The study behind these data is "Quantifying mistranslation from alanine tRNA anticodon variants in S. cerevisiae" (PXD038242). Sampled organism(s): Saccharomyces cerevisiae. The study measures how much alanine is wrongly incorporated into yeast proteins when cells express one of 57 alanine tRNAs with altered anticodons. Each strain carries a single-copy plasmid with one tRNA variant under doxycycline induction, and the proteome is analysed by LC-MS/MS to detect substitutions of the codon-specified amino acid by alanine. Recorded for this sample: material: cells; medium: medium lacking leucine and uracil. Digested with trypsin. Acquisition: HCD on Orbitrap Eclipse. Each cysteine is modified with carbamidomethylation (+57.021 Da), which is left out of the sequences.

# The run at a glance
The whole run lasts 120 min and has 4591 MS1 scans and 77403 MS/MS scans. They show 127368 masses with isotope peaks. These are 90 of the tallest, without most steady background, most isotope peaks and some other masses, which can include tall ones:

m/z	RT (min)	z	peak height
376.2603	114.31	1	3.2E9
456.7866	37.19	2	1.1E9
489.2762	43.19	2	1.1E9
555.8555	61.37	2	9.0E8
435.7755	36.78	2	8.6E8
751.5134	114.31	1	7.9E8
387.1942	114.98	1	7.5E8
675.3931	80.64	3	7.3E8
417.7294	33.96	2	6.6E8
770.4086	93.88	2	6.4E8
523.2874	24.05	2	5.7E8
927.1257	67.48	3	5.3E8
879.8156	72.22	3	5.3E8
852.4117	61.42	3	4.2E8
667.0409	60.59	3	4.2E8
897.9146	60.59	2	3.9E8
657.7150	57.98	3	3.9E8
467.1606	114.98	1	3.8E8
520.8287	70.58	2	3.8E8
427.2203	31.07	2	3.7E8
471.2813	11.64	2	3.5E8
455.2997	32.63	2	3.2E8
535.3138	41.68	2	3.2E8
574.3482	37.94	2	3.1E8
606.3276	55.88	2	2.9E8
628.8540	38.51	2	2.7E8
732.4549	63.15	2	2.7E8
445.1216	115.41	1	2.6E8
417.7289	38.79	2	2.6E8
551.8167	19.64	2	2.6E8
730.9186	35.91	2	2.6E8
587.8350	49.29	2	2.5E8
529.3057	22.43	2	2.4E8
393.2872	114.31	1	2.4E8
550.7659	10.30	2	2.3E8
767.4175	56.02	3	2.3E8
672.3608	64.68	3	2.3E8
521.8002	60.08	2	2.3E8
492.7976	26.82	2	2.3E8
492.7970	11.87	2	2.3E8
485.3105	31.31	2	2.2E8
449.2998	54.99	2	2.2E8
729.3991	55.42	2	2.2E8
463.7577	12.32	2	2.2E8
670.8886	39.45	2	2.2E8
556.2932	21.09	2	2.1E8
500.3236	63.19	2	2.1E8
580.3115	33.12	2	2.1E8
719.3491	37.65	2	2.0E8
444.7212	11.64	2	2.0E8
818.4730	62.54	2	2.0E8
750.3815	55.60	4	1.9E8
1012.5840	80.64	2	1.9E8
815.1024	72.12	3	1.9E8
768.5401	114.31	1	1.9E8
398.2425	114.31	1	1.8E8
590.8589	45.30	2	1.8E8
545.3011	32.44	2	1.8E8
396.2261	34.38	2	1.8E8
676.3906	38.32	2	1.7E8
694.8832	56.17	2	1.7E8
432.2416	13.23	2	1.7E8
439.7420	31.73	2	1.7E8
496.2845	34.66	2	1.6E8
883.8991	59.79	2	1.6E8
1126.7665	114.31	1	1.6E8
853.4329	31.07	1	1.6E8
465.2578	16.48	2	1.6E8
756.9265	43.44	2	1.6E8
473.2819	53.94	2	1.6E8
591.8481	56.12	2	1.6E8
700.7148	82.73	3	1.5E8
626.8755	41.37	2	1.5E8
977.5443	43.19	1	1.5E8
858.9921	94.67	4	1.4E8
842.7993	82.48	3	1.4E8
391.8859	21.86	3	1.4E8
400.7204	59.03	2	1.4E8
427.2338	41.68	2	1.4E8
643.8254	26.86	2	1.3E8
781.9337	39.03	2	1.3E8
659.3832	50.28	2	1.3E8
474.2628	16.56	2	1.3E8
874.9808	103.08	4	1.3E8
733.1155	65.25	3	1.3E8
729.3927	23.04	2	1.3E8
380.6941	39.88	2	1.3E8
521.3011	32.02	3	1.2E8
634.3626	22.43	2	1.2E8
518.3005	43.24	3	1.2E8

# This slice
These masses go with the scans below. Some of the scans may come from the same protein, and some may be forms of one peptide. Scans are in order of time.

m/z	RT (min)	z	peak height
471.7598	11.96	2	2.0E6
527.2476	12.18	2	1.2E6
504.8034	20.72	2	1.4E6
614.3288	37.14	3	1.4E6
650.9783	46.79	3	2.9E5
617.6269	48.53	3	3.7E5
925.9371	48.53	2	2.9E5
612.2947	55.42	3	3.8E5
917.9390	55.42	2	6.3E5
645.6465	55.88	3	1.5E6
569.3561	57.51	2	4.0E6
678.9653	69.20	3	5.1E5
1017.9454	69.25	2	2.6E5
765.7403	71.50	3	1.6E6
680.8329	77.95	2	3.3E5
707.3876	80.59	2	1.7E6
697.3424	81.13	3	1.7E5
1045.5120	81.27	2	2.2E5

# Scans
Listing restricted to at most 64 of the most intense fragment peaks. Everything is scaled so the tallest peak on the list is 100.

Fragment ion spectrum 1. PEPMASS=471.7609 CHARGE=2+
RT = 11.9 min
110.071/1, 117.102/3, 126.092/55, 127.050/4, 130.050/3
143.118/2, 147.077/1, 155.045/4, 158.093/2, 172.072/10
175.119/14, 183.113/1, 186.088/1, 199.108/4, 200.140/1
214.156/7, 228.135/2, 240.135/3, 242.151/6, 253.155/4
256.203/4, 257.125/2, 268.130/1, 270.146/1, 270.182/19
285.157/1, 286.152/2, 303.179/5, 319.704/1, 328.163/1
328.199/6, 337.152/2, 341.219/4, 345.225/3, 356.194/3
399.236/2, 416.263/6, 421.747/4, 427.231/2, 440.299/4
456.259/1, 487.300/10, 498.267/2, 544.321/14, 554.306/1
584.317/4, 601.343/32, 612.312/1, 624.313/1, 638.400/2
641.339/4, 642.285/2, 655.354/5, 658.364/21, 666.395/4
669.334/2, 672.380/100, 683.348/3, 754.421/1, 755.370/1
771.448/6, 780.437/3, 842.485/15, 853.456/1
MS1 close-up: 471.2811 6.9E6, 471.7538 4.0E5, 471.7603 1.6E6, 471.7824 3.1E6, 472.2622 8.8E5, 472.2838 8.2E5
Peak labels: immonium K(ac)-17 = 126.092, y5 = 658.364, y1 = 175.119, y4 = 544.321, b2 = 172.072, y6 = 771.448, y2 = 303.179, y5-17 = 641.339, b2-17 = 155.045, immonium K(ac) = 143.118, y2-17 = 286.152, y1-17 = 158.093, b3-17 = 268.130, b3 = 285.157, y3-17 = 456.259, y6-17 = 754.421
Best hit: GNLNAK(+42.01)QR (confidence 0.99)

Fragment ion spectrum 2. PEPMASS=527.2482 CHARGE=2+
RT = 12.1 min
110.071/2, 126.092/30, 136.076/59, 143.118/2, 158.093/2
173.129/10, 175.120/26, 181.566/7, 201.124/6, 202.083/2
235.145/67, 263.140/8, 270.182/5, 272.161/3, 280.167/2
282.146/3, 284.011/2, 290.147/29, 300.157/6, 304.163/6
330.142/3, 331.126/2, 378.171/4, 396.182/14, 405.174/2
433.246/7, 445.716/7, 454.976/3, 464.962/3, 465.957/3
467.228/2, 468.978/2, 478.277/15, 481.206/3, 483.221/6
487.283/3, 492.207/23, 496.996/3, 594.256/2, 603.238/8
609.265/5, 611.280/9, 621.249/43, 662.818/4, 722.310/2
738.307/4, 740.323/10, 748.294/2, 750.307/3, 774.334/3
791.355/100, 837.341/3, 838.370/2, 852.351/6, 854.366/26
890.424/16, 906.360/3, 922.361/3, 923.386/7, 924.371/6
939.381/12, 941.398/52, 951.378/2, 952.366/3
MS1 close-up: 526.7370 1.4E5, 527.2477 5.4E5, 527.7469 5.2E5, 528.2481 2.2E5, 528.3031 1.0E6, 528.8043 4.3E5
Peak labels: y6 = 791.355, a2 = 235.145, immonium Y = 136.076, y5 = 621.249, immonium K(ac)-17 = 126.092, y2 = 290.147, y1 = 175.120, y4 = 492.207, y7 = 890.424, y6^2 = 396.182, y5-18 = 603.238, b2 = 263.140, b3 = 433.246, y7^2 = 445.716, internal K(+42.01)E = 300.157, internal VK(+42.01) = 270.182, internal K(+42.01)E-28 = 272.161, internal K(+42.01)E-18 = 282.146, y6-17 = 774.334, y3 = 405.174, immonium K(ac) = 143.118, y1-17 = 158.093
Best hit: YVK(+42.01)ESDDR (confidence 0.99)

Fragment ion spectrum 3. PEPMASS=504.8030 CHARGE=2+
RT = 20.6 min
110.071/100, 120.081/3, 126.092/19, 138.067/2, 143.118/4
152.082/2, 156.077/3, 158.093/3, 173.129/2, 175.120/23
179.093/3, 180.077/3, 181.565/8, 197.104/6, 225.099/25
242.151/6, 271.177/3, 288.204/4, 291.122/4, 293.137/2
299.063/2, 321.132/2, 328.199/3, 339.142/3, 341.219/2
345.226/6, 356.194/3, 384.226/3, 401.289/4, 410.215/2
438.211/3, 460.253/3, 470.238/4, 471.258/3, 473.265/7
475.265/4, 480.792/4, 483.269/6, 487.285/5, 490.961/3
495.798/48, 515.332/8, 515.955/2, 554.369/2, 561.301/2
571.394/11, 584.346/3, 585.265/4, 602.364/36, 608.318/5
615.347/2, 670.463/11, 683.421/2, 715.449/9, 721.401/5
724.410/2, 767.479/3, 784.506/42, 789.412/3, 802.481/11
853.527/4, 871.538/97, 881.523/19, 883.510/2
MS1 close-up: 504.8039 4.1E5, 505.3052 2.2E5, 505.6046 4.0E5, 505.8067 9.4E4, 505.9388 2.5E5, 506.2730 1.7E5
Peak labels: immonium H = 110.071, y7 = 871.538, p-18^2 = 495.798, y6 = 784.506, b2 = 225.099, y1 = 175.120, immonium K(ac)-17 = 126.092, y4 = 571.394, y5 = 670.463, a2 = 197.104, b5 = 608.318, b6 = 721.401, y3 = 401.289, y7-18 = 853.527, y2 = 288.204, immonium K(ac) = 143.118, y6-17 = 767.479, internal SNVK(+42.01) = 471.258, b4 = 438.211, internal NVK(+42.01) = 384.226, y1-17 = 158.093, y2-17 = 271.177, b3 = 339.142, b3-18 = 321.132, a4 = 410.215, y4-17 = 554.369
Best hit: HSNVK(+42.01)IIR (confidence 0.99)

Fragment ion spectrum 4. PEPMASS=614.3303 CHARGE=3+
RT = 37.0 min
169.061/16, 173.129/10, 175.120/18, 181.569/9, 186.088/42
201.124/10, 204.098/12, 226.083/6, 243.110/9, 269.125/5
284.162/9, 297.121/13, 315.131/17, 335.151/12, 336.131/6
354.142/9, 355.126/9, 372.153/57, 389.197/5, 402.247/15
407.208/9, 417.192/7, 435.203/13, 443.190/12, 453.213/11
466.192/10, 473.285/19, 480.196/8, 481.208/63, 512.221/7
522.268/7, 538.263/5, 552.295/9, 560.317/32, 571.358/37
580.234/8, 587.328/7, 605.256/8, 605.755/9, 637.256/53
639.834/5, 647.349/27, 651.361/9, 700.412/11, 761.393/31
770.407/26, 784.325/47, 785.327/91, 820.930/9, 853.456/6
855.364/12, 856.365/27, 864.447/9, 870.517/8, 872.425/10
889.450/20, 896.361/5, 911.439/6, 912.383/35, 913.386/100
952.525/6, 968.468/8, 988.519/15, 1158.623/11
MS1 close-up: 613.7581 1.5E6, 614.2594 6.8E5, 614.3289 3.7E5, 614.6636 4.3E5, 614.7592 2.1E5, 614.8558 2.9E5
Peak labels: y5 = 560.317, y7 = 761.393, y6 = 647.349, y13^2 = 770.407, y8 = 889.450, y4 = 473.285, y1 = 175.120, y3 = 402.247, y9 = 988.519, y10 = 1158.623, b2 = 201.124, y8-17 = 872.425, a2 = 173.129, internal PFHK(+42.01) = 552.295, y14^2 = 820.930, b3-18 = 284.162, y15^2 = 864.447, internal PFHK(+42.01)V = 651.361, b8 = 952.525, b7 = 853.456, y11-17^2 = 639.834
Best hit: LSTPFHK(+42.01)VQNSSAGK(+42.01)R (confidence 0.90)

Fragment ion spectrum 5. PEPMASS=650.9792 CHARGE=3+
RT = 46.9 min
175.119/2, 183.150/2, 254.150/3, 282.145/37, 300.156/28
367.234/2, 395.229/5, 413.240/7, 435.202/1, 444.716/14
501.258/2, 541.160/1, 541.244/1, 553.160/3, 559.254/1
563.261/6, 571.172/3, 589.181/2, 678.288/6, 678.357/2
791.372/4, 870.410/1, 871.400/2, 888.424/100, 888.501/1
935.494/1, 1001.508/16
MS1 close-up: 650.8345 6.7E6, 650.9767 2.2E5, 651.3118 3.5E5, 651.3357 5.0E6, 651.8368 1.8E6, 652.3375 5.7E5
Peak labels: y1 = 175.119, y5 = 678.357, y7 = 935.494, b7^2 = 435.202
Best hit: RPEWNEGM(+15.99)SK(+42.01)FQLDR (confidence 0.90)

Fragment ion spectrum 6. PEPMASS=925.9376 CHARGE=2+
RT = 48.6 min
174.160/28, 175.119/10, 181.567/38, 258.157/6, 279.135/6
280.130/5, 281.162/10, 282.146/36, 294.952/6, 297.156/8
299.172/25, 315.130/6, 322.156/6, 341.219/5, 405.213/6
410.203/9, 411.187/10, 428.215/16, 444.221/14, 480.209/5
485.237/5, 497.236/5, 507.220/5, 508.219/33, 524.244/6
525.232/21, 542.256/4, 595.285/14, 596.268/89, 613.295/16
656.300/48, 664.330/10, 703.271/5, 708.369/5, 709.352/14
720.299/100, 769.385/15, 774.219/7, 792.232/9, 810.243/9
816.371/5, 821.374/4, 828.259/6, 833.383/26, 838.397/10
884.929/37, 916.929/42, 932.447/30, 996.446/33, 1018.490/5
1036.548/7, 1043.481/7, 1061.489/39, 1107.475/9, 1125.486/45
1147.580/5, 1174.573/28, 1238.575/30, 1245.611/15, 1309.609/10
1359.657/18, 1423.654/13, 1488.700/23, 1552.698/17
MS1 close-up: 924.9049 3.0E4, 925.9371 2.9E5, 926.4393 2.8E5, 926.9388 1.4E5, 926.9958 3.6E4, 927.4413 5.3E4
Peak labels: y6 = 720.299, b5-17 = 596.268, y6-64 = 656.300, y9 = 1125.486, p-18^2 = 916.929, y9-64 = 1061.489, b2-17 = 282.146, y4 = 508.219, y8 = 996.446, y10 = 1238.575, y8-64 = 932.447, y10-64 = 1174.573, y7 = 833.383, b2 = 299.172, y13-64 = 1488.700, b4-17 = 525.232, y12-64 = 1359.657, y13 = 1552.698, b5 = 613.295, b3 = 428.215, y7-64 = 769.385, y11-64 = 1245.611, b6-17 = 709.352, b5-18 = 595.285, y4-64 = 444.221, y12 = 1423.654, y11 = 1309.609, y1 = 175.119, b2-18 = 281.162, b7-17 = 838.397, b3-17 = 411.187, y9-18 = 1107.475, b3-18 = 410.203, b4-18 = 524.244, y2 = 322.156, internal ENA = 315.130, y2-64 = 258.157, b6-18 = 708.369, y6-17 = 703.271, internal K(+42.01)ENA = 485.237, b8 = 1018.490, b4 = 542.256
Best hit: QK(+42.01)ENAIEYLPDGEM(+15.99)R (confidence 0.99)

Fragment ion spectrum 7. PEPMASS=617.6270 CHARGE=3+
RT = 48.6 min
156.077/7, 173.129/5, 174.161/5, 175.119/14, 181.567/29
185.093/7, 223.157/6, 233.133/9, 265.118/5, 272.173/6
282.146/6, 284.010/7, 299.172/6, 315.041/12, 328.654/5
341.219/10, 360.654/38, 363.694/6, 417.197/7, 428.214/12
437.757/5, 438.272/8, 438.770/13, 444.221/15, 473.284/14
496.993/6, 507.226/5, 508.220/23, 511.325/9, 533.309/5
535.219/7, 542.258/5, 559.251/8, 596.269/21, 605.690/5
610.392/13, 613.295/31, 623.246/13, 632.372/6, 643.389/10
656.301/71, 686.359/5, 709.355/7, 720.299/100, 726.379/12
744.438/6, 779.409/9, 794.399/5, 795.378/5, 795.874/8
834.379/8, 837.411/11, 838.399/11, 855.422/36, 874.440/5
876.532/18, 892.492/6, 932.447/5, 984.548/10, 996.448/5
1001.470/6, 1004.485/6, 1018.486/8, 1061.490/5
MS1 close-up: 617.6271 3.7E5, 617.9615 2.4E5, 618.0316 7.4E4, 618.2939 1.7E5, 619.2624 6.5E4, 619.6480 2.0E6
The same neutral mass as scan 6, at another charge and at about the same time. A modification may sit on another residue here, which would move the fragments between the two sites. Shared peaks include scan 6's b3, b4, b5, b8, y1, y4, y6 and y8.
Peak labels: y6 = 720.299, y6-64 = 656.301, y6^2 = 360.654, b7 = 855.422, b5 = 613.295, y4 = 508.220, b5-17 = 596.269, y4-64 = 444.221, y1 = 175.119, y5 = 623.246, b6 = 726.379, b3 = 428.214, b7-17 = 838.399, b7-18 = 837.411, y5-64 = 559.251, b8 = 1018.486, b6-17 = 709.355, y7^2 = 417.197, b2 = 299.172, b6^2 = 363.694, b2-17 = 282.146, y6-64^2 = 328.654, y8-64 = 932.447, b4 = 542.258, y9-64 = 1061.490, y8 = 996.448
Best hit: (+42.01)-QKENAIEYLPDGEM(+15.99)R (confidence 0.65); alternatively QK(+42.01)ENAIEYLPDGEM(+15.99)R (confidence 0.35)
Same sequence; the site is what is uncertain.

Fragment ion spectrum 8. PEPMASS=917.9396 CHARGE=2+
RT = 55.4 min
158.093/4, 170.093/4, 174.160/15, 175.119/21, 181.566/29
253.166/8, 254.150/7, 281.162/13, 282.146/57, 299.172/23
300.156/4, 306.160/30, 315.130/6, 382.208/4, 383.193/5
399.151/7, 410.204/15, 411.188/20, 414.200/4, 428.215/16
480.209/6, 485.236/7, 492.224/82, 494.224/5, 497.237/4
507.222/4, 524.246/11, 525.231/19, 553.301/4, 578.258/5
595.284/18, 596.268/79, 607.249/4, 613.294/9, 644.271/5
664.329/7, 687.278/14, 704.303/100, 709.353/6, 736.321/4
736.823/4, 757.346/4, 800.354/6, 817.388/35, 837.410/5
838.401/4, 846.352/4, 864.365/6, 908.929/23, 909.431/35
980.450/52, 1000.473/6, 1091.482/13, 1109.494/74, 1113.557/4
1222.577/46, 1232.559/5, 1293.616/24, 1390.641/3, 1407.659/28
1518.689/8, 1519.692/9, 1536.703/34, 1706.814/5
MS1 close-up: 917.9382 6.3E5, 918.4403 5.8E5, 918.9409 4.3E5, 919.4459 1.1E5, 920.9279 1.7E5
Compared with scan 6, this peptide measures about 16.00 Da lighter. Recurring here: scan 6's b2, b3, b5 and y1. Moved by the same mass: scan 6's y2 to 306.160, y4 to 492.224, y6 to 704.303, y7 to 817.388, y8 to 980.450.
Peak labels: y6 = 704.303, y4 = 492.224, b5-17 = 596.268, y9 = 1109.494, b2-17 = 282.146, y8 = 980.450, y10 = 1222.577, y7 = 817.388, p-17^2 = 909.431, y13 = 1536.703, y2 = 306.160, y12 = 1407.659, y11 = 1293.616, b2 = 299.172, p-18^2 = 908.929, y1 = 175.119, b3-17 = 411.188, b4-17 = 525.231, b5-18 = 595.284, b3 = 428.215, b3-18 = 410.204, y6-17 = 687.278, b2-18 = 281.162, y9-18 = 1091.482, b4-18 = 524.246, y13-18 M+1 = 1519.692, b5 = 613.294, y13-18 = 1518.689, internal K(+42.01)ENA = 485.236, internal PDGE = 399.151, y7-17 = 800.354, b8-18 = 1000.473, b6-17 = 709.353, internal ENA = 315.130, internal LPDG = 383.193, b7-18 = 837.410, y14 = 1706.814, y5 = 607.249, internal K(+42.01)E = 300.156, b9-18 = 1113.557, y1-17 = 158.093, internal K(+42.01)EN = 414.200, b7-17 = 838.401, y12-17 = 1390.641
Best hit: QK(+42.01)ENAIEYLPDGEMR (confidence 0.99)

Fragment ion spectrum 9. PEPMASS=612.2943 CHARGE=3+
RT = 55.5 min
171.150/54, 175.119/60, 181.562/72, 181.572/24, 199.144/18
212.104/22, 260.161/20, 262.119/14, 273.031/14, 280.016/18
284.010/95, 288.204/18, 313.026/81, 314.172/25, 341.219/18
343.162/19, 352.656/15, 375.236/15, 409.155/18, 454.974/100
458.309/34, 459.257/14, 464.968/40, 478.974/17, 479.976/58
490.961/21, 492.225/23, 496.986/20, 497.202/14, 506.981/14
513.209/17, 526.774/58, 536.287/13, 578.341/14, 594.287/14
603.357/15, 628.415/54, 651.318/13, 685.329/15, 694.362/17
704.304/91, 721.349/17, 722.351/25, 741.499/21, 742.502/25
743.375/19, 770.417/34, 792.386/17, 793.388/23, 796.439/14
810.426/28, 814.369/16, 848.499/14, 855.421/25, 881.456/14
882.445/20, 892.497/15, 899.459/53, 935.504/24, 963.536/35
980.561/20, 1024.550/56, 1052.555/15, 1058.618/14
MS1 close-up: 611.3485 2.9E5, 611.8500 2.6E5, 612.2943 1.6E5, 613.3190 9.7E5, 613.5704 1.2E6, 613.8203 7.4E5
Same neutral mass as scan 8, in a different charge state and at about the same time. Shared peaks include scan 8's y1, y4 and y6.
Peak labels: y6 = 704.304, y1 = 175.119, b7 = 855.421, y4 = 492.225, y6^2 = 352.656
Best hit: QK(+42.01)ENAIEYLPDGEMR (confidence 0.80); alternatively (+42.01)-QKENAIEYLPDGEMR (confidence 0.10)
Same sequence; the site is what is uncertain.

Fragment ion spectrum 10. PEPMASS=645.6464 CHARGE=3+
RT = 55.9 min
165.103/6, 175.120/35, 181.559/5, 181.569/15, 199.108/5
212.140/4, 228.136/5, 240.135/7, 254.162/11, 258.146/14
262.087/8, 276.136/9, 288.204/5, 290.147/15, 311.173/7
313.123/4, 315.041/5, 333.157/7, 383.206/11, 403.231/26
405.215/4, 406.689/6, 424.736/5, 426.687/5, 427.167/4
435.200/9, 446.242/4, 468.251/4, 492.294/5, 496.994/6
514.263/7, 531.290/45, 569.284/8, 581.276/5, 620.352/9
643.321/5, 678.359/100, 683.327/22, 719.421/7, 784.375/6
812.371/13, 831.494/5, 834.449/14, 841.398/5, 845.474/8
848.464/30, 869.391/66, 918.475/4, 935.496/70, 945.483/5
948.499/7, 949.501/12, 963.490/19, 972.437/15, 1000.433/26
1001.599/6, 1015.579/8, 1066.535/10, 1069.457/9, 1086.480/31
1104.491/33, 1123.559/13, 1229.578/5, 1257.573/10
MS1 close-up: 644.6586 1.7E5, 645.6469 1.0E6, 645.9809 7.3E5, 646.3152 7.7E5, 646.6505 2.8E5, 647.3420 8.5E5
Relative to scan 5, the neutral mass is about 16.00 Da lighter. The peaks in common include that scan's b7^2, y1, y5 and y7.
Peak labels: y5 = 678.359, y7 = 935.496, b7 = 869.391, y4 = 531.290, y1 = 175.120, y6 = 848.464, b8 = 1000.433, y3 = 403.231, b5 = 683.327, a8 = 972.437, y2 = 290.147, internal SK(+42.01) = 258.146, b6 = 812.371, y9 = 1123.559, b2 = 254.162, b3 = 383.206, y8 = 1066.535, b10 = 1257.573, internal FQ = 276.136, b9-18 = 1069.457, b7^2 = 435.200, b4 = 569.284, y4-17 = 514.263, internal SK(+42.01)-18 = 240.135, b6^2 = 406.689, a6 = 784.375, a10 = 1229.578, a7 = 841.398, b7-17^2 = 426.687, y6^2 = 424.736, internal K(+42.01)FQ = 446.242, internal SK(+42.01)F = 405.215, y7-17 = 918.475, y7^2 = 468.251
Best hit: RPEWNEGMSK(+42.01)FQLDR (confidence 0.99)

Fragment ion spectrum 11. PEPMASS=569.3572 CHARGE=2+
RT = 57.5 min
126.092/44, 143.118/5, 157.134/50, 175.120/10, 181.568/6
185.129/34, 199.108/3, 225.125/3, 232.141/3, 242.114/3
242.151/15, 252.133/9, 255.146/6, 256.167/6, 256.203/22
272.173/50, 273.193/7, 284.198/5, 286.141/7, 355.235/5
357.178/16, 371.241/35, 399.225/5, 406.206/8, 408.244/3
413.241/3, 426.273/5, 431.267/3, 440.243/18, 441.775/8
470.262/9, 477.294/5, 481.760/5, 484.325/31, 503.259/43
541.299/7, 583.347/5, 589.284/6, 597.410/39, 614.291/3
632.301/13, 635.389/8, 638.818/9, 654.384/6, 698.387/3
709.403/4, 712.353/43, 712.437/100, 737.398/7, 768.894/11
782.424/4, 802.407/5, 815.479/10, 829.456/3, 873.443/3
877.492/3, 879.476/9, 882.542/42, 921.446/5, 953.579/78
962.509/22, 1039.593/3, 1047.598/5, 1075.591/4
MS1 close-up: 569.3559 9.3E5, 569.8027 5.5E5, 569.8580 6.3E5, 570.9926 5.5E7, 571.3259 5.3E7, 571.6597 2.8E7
Peak labels: y6 = 712.437, y8 = 953.579, y2 = 272.173, a2 = 157.134, immonium K(ac)-17 = 126.092, y7 = 882.542, y5 = 597.410, y3 = 371.241, b2 = 185.129, y4 = 484.325, internal AK(+42.01)D = 357.178, internal AK(+42.01) = 242.151, y1 = 175.120, internal LAK(+42.01)D = 470.262, y7^2 = 441.775, b5 = 541.299, internal K(+42.01)D = 286.141, b6 = 654.384, b3 = 256.167, y2-17 = 255.146, y8^2 = 477.294, immonium K(ac) = 143.118, b4 = 426.273, internal K(+42.01)DL = 399.225, internal LAK(+42.01) = 355.235
Best hit: ALAK(+42.01)DLIVPR (confidence 0.99)

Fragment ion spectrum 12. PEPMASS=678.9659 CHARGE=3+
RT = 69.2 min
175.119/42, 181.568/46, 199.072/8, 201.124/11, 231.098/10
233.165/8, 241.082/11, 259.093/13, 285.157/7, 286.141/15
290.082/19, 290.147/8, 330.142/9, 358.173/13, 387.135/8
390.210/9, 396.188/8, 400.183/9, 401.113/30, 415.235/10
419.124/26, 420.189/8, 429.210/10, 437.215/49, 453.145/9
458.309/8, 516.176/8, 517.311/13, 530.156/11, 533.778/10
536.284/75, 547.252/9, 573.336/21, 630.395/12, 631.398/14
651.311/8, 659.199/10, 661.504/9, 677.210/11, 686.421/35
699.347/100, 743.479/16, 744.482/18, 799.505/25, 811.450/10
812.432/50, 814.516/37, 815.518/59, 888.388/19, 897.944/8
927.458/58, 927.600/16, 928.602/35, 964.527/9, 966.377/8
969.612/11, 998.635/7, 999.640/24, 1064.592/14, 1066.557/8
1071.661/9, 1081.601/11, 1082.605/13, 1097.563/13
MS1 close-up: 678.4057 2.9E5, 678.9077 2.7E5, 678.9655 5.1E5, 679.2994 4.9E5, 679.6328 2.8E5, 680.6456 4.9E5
Peak labels: y5 = 699.347, y4 = 536.284, y7 = 927.458, y6 = 812.432, y3 = 437.215, y1 = 175.119, b3-18 = 401.113, b3 = 419.124, internal EC = 290.082, internal K(+42.01)D = 286.141, y8 = 1097.563, b2 = 259.093, b4-18 = 530.156, b2-18 = 241.082, b5 = 677.210, b5-18 = 659.199, a2 = 231.098, internal NK(+42.01)D = 400.183, internal FNK(+42.01)D = 547.252, y3-17 = 420.189, y2 = 290.147, internal NK(+42.01) = 285.157
Best hit: EECEEFNK(+42.01)DLYVFDR (confidence 0.99)

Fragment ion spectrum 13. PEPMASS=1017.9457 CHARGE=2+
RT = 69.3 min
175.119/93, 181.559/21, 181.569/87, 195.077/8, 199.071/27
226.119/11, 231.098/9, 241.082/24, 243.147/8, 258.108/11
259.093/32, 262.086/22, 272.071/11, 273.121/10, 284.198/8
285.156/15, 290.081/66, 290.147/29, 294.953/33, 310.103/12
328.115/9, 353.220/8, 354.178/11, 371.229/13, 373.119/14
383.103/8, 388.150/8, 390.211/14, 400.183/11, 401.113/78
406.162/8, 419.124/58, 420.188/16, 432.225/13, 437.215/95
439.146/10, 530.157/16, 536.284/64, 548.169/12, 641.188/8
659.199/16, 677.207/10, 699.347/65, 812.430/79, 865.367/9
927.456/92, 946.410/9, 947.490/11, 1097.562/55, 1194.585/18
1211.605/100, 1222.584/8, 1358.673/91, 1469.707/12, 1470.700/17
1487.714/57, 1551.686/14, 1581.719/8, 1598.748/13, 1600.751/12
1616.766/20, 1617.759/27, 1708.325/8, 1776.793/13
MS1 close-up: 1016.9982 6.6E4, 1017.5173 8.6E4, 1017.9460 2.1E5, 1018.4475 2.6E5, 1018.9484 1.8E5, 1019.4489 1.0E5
Same neutral mass as scan 12, at another charge and at about the same time. Shared peaks include that scan's y1, y2, y3, y4, y5, y6, y7 and y8.
Peak labels: y9 = 1211.605, y3 = 437.215, y1 = 175.119, y7 = 927.456, y10 = 1358.673, y6 = 812.430, b3-18 = 401.113, internal EC = 290.081, y5 = 699.347, y4 = 536.284, b3 = 419.124, y11 = 1487.714, y8 = 1097.562, b2 = 259.093, y2 = 290.147, y12 M+1 = 1617.759, b2-18 = 241.082, internal EC-28 = 262.086, y12 = 1616.766, y9-17 = 1194.585, y11-17 = 1470.700, y3-17 = 420.188, b5-18 = 659.199, b4-18 = 530.157, internal NK(+42.01) = 285.156, y13 = 1776.793, y12-18 = 1598.748, internal FNK(+42.01) = 432.225, b4 = 548.169, y11-18 = 1469.707, internal NK(+42.01)D = 400.183, internal EC-18 = 272.071, b5 = 677.207, y2-17 = 273.121, a2 = 231.098, internal EEF = 406.162, internal EEF-18 = 388.150
Best hit: EECEEFNK(+42.01)DLYVFDR (confidence 0.99)

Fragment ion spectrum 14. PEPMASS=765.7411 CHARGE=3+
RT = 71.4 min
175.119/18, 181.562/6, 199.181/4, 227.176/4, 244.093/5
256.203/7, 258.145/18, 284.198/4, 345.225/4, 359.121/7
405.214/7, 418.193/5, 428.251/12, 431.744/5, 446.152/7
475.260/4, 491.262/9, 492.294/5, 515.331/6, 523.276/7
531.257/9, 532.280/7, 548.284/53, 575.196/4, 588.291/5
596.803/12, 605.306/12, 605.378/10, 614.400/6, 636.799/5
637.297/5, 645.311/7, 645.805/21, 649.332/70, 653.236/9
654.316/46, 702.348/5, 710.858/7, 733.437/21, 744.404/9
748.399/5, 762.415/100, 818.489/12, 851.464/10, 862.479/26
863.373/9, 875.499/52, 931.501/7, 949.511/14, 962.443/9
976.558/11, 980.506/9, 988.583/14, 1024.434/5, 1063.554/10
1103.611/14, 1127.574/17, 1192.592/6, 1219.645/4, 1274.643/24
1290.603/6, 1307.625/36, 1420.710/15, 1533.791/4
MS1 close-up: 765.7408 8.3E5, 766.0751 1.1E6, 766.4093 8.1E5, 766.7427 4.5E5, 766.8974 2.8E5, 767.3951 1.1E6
Peak labels: y6 = 762.415, y5 = 649.332, y4 = 548.284, y7 = 875.499, b11^2 = 654.316, b11 = 1307.625, b7 = 862.479, b11-17^2 = 645.805, b6 = 733.437, y1 = 175.119, b12 = 1420.710, b8 = 949.511, y8 = 988.583, y9 = 1103.611, b10^2 = 596.803, b5 = 605.378, b9 = 1063.554, y4-17 = 531.257, y6-18 = 744.404, b11-18^2 = 645.311, b9^2 = 532.280, b8-18 = 931.501, internal SNED = 446.152, b12^2 = 710.858, a2 = 256.203, b9-18^2 = 523.276, internal NED = 359.121, b11-17 = 1290.603, b10 = 1192.592, b4 = 492.294, internal NE = 244.093, b7^2 = 431.744, b12-17^2 = 702.348, b10-17^2 = 588.291, b2 = 284.198, internal LL-28 = 199.181, b13 = 1533.791, b8^2 = 475.260, internal LL = 227.176
Best hit: K(+42.01)LAHLQESNEDLLLTPFER (confidence 0.98)

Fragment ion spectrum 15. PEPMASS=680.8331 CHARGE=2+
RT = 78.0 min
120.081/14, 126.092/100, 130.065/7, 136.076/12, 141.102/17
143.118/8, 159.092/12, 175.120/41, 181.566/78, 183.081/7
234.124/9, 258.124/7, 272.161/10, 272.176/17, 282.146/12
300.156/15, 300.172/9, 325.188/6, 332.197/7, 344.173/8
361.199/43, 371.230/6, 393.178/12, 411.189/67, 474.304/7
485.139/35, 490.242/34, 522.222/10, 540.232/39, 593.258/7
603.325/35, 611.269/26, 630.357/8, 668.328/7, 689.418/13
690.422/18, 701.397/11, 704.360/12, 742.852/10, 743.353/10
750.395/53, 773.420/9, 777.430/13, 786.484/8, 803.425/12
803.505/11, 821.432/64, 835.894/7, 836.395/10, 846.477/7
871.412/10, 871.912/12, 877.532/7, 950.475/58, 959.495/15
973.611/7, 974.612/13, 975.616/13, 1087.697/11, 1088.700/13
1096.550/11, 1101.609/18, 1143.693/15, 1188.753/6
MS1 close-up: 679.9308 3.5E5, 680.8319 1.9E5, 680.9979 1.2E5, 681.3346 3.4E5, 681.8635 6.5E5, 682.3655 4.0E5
Peak labels: immonium K(ac)-17 = 126.092, b3 = 411.189, y6 = 821.432, y7 = 950.475, y5 = 750.395, y2 = 361.199, y1 = 175.120, b4 = 540.232, y4 = 603.325, y3 = 490.242, b5 = 611.269, internal EK(+42.01) = 300.156, immonium F = 120.081, y6-18 = 803.425, b3-18 = 393.178, internal EK(+42.01)-18 = 282.146, immonium W = 159.092, internal EK(+42.01)-28 = 272.161, b4-18 = 522.222, immonium K(ac) = 143.118, y2-17 = 344.173, b5-18 = 593.258, internal AFL = 332.197
Best hit: (-17.03)-QEK(+42.01)EAFLEWR (confidence 0.99)

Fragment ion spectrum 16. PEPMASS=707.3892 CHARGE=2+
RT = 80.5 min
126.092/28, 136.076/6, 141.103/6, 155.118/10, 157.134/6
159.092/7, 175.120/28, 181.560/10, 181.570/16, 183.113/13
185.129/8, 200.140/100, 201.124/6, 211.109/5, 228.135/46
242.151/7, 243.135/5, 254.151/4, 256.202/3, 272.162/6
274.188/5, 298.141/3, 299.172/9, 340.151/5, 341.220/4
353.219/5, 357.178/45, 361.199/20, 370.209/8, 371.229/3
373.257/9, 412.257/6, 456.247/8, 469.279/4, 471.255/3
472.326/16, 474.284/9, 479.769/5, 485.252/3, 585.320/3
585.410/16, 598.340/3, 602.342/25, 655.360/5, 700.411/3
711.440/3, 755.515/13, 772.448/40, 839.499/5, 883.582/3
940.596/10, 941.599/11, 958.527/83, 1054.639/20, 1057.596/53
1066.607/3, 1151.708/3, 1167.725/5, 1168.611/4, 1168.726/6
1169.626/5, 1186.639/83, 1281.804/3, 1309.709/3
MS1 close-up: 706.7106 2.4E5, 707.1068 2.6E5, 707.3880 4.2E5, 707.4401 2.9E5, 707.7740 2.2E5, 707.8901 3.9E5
Peak labels: a2 = 200.140, y6 = 958.527, y8 = 1186.639, y7 = 1057.596, b2 = 228.135, b3 = 357.178, y5 = 772.448, immonium K(ac)-17 = 126.092, y1 = 175.120, y4 = 602.342, y2 = 361.199, y3 = 474.284, internal K(+42.01)Q = 299.172, b4 = 456.247, internal QL = 242.151, immonium W = 159.092, internal K(+42.01)QL = 412.257, b3-17 = 340.151, b2-17 = 211.109, y6^2 = 479.769, internal IE = 243.135, internal WK(+42.01)QL = 598.340, internal WK(+42.01)Q = 485.252, y6-17^2 = 471.255, y4-17 = 585.320
Best hit: NIEVWK(+42.01)QLWR (confidence 0.99)

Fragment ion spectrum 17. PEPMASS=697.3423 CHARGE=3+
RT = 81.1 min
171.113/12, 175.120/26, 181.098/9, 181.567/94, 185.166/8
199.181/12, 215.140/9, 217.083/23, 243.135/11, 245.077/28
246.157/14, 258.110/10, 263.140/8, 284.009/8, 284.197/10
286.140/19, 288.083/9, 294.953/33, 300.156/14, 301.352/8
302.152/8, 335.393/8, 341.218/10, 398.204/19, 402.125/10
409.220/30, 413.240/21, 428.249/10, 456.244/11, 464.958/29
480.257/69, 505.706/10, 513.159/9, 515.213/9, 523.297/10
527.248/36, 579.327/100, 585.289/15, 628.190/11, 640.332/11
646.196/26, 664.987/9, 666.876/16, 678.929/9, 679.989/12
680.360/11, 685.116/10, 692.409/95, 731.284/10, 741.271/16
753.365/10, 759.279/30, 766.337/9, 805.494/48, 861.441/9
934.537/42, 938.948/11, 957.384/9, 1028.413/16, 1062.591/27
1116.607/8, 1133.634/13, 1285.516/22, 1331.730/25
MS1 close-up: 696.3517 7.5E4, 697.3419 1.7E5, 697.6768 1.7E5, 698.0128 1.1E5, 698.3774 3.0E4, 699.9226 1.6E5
Peak labels: y5 = 579.327, y6 = 692.409, y4 = 480.257, y7 = 805.494, y8 = 934.537, internal PTAQE = 527.248, b8 = 759.279, y3 = 409.220, b2 = 245.077, y9 = 1062.591, y1 = 175.120, b7 = 646.196, y12 = 1331.730, a2 = 217.083, b13 = 1285.516, internal PTAQ = 398.204, internal GDI = 286.140, b8-18 = 741.271, b11 = 1028.413, y2 = 246.157, y10 = 1133.634, internal VA = 171.113, internal EL = 243.135, b7-18 = 628.190, internal PTAQEL = 640.332, internal QE = 258.110, internal LVA = 284.197, a8 = 731.284, internal EL-28 = 215.140, b6-18 = 513.159, b10 = 957.384, internal N(+0.98)GD = 288.083, y10-17 = 1116.607
Best hit: DEGGN(+0.98)GDIPTAQELLVAYAR (confidence 0.90)

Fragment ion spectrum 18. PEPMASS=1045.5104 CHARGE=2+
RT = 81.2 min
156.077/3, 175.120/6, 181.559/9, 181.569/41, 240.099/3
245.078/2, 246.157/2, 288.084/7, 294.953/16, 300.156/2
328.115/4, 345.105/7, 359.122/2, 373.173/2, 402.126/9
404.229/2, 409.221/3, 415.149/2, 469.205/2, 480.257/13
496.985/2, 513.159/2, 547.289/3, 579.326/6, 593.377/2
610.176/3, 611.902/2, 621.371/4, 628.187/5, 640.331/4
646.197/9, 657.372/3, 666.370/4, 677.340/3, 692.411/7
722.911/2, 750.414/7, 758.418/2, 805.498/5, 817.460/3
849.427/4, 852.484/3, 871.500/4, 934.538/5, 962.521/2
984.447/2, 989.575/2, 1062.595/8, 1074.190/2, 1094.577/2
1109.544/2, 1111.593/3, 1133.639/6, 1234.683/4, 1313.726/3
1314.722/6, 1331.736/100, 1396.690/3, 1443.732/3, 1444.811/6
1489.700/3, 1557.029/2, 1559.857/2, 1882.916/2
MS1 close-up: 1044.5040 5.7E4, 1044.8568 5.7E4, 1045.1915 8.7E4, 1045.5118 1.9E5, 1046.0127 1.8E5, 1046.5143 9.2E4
Same neutral mass as scan 17, at another charge and at about the same time. Recurring here: that scan's y4, y5, y6, y7, y8, y9, y10 and y12.
Peak labels: y12 = 1331.736, y4 = 480.257, b7 = 646.197, y9 = 1062.595, internal N(+0.98)GD = 288.084, y6 = 692.411, internal GN(+0.98)GD = 345.105, y1 = 175.120, y13 = 1444.811, y5 = 579.326, y10 = 1133.639, b7-18 = 628.187, y8 = 934.538, y7 = 805.498, internal PTAQEL = 640.331, y11 = 1234.683, y12^2 = 666.370, y12-18^2 = 657.372, y3 = 409.221, y12-18 = 1313.726, b6-18 = 513.159, b4 = 359.122, y2 = 246.157, y13^2 = 722.911, y14 = 1559.857, b2 = 245.078
Best hit: DEGGN(+0.98)GDIPTAQELLVAYAR (confidence 0.90)

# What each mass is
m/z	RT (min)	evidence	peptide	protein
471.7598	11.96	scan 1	GNLNAK(+42.01)QR	LSG1
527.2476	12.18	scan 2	YVK(+42.01)ESDDR	LSG1
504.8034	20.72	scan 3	HSNVK(+42.01)IIR	LSG1
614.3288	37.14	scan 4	LSTPFHK(+42.01)VQNSSAGK(+42.01)R	LSG1
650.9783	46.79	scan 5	RPEWNEGM(+15.99)SK(+42.01)FQLDR	LSG1
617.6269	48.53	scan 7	(+42.01)-QKENAIEYLPDGEM(+15.99)R (site uncertain)	LSG1
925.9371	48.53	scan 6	QK(+42.01)ENAIEYLPDGEM(+15.99)R	LSG1
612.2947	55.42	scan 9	QK(+42.01)ENAIEYLPDGEMR (site uncertain)	LSG1
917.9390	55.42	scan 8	QK(+42.01)ENAIEYLPDGEMR	LSG1
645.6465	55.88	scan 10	RPEWNEGMSK(+42.01)FQLDR	LSG1
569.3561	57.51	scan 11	ALAK(+42.01)DLIVPR	LSG1
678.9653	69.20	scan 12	EECEEFNK(+42.01)DLYVFDR	LSG1
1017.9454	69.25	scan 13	EECEEFNK(+42.01)DLYVFDR	LSG1
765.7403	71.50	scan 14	K(+42.01)LAHLQESNEDLLLTPFER	LSG1
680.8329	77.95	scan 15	(-17.03)-QEK(+42.01)EAFLEWR	LSG1
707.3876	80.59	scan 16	NIEVWK(+42.01)QLWR	LSG1
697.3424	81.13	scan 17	DEGGN(+0.98)GDIPTAQELLVAYAR	LSG1
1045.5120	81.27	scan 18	DEGGN(+0.98)GDIPTAQELLVAYAR	LSG1

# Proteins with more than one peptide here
- Scans 1, 2, 3, 4, 5, 6, 7, 8, 9, 10, 11, 12, 13, 14, 15, 16, 17 and 18: 12 peptides of Large subunit GTPase 1 (LSG1, P53145). These scans cover residues 38-52, 93-100, 121-163, 165-193, 221-228, 447-466, 514-528 and 605-620 of its 640 residues.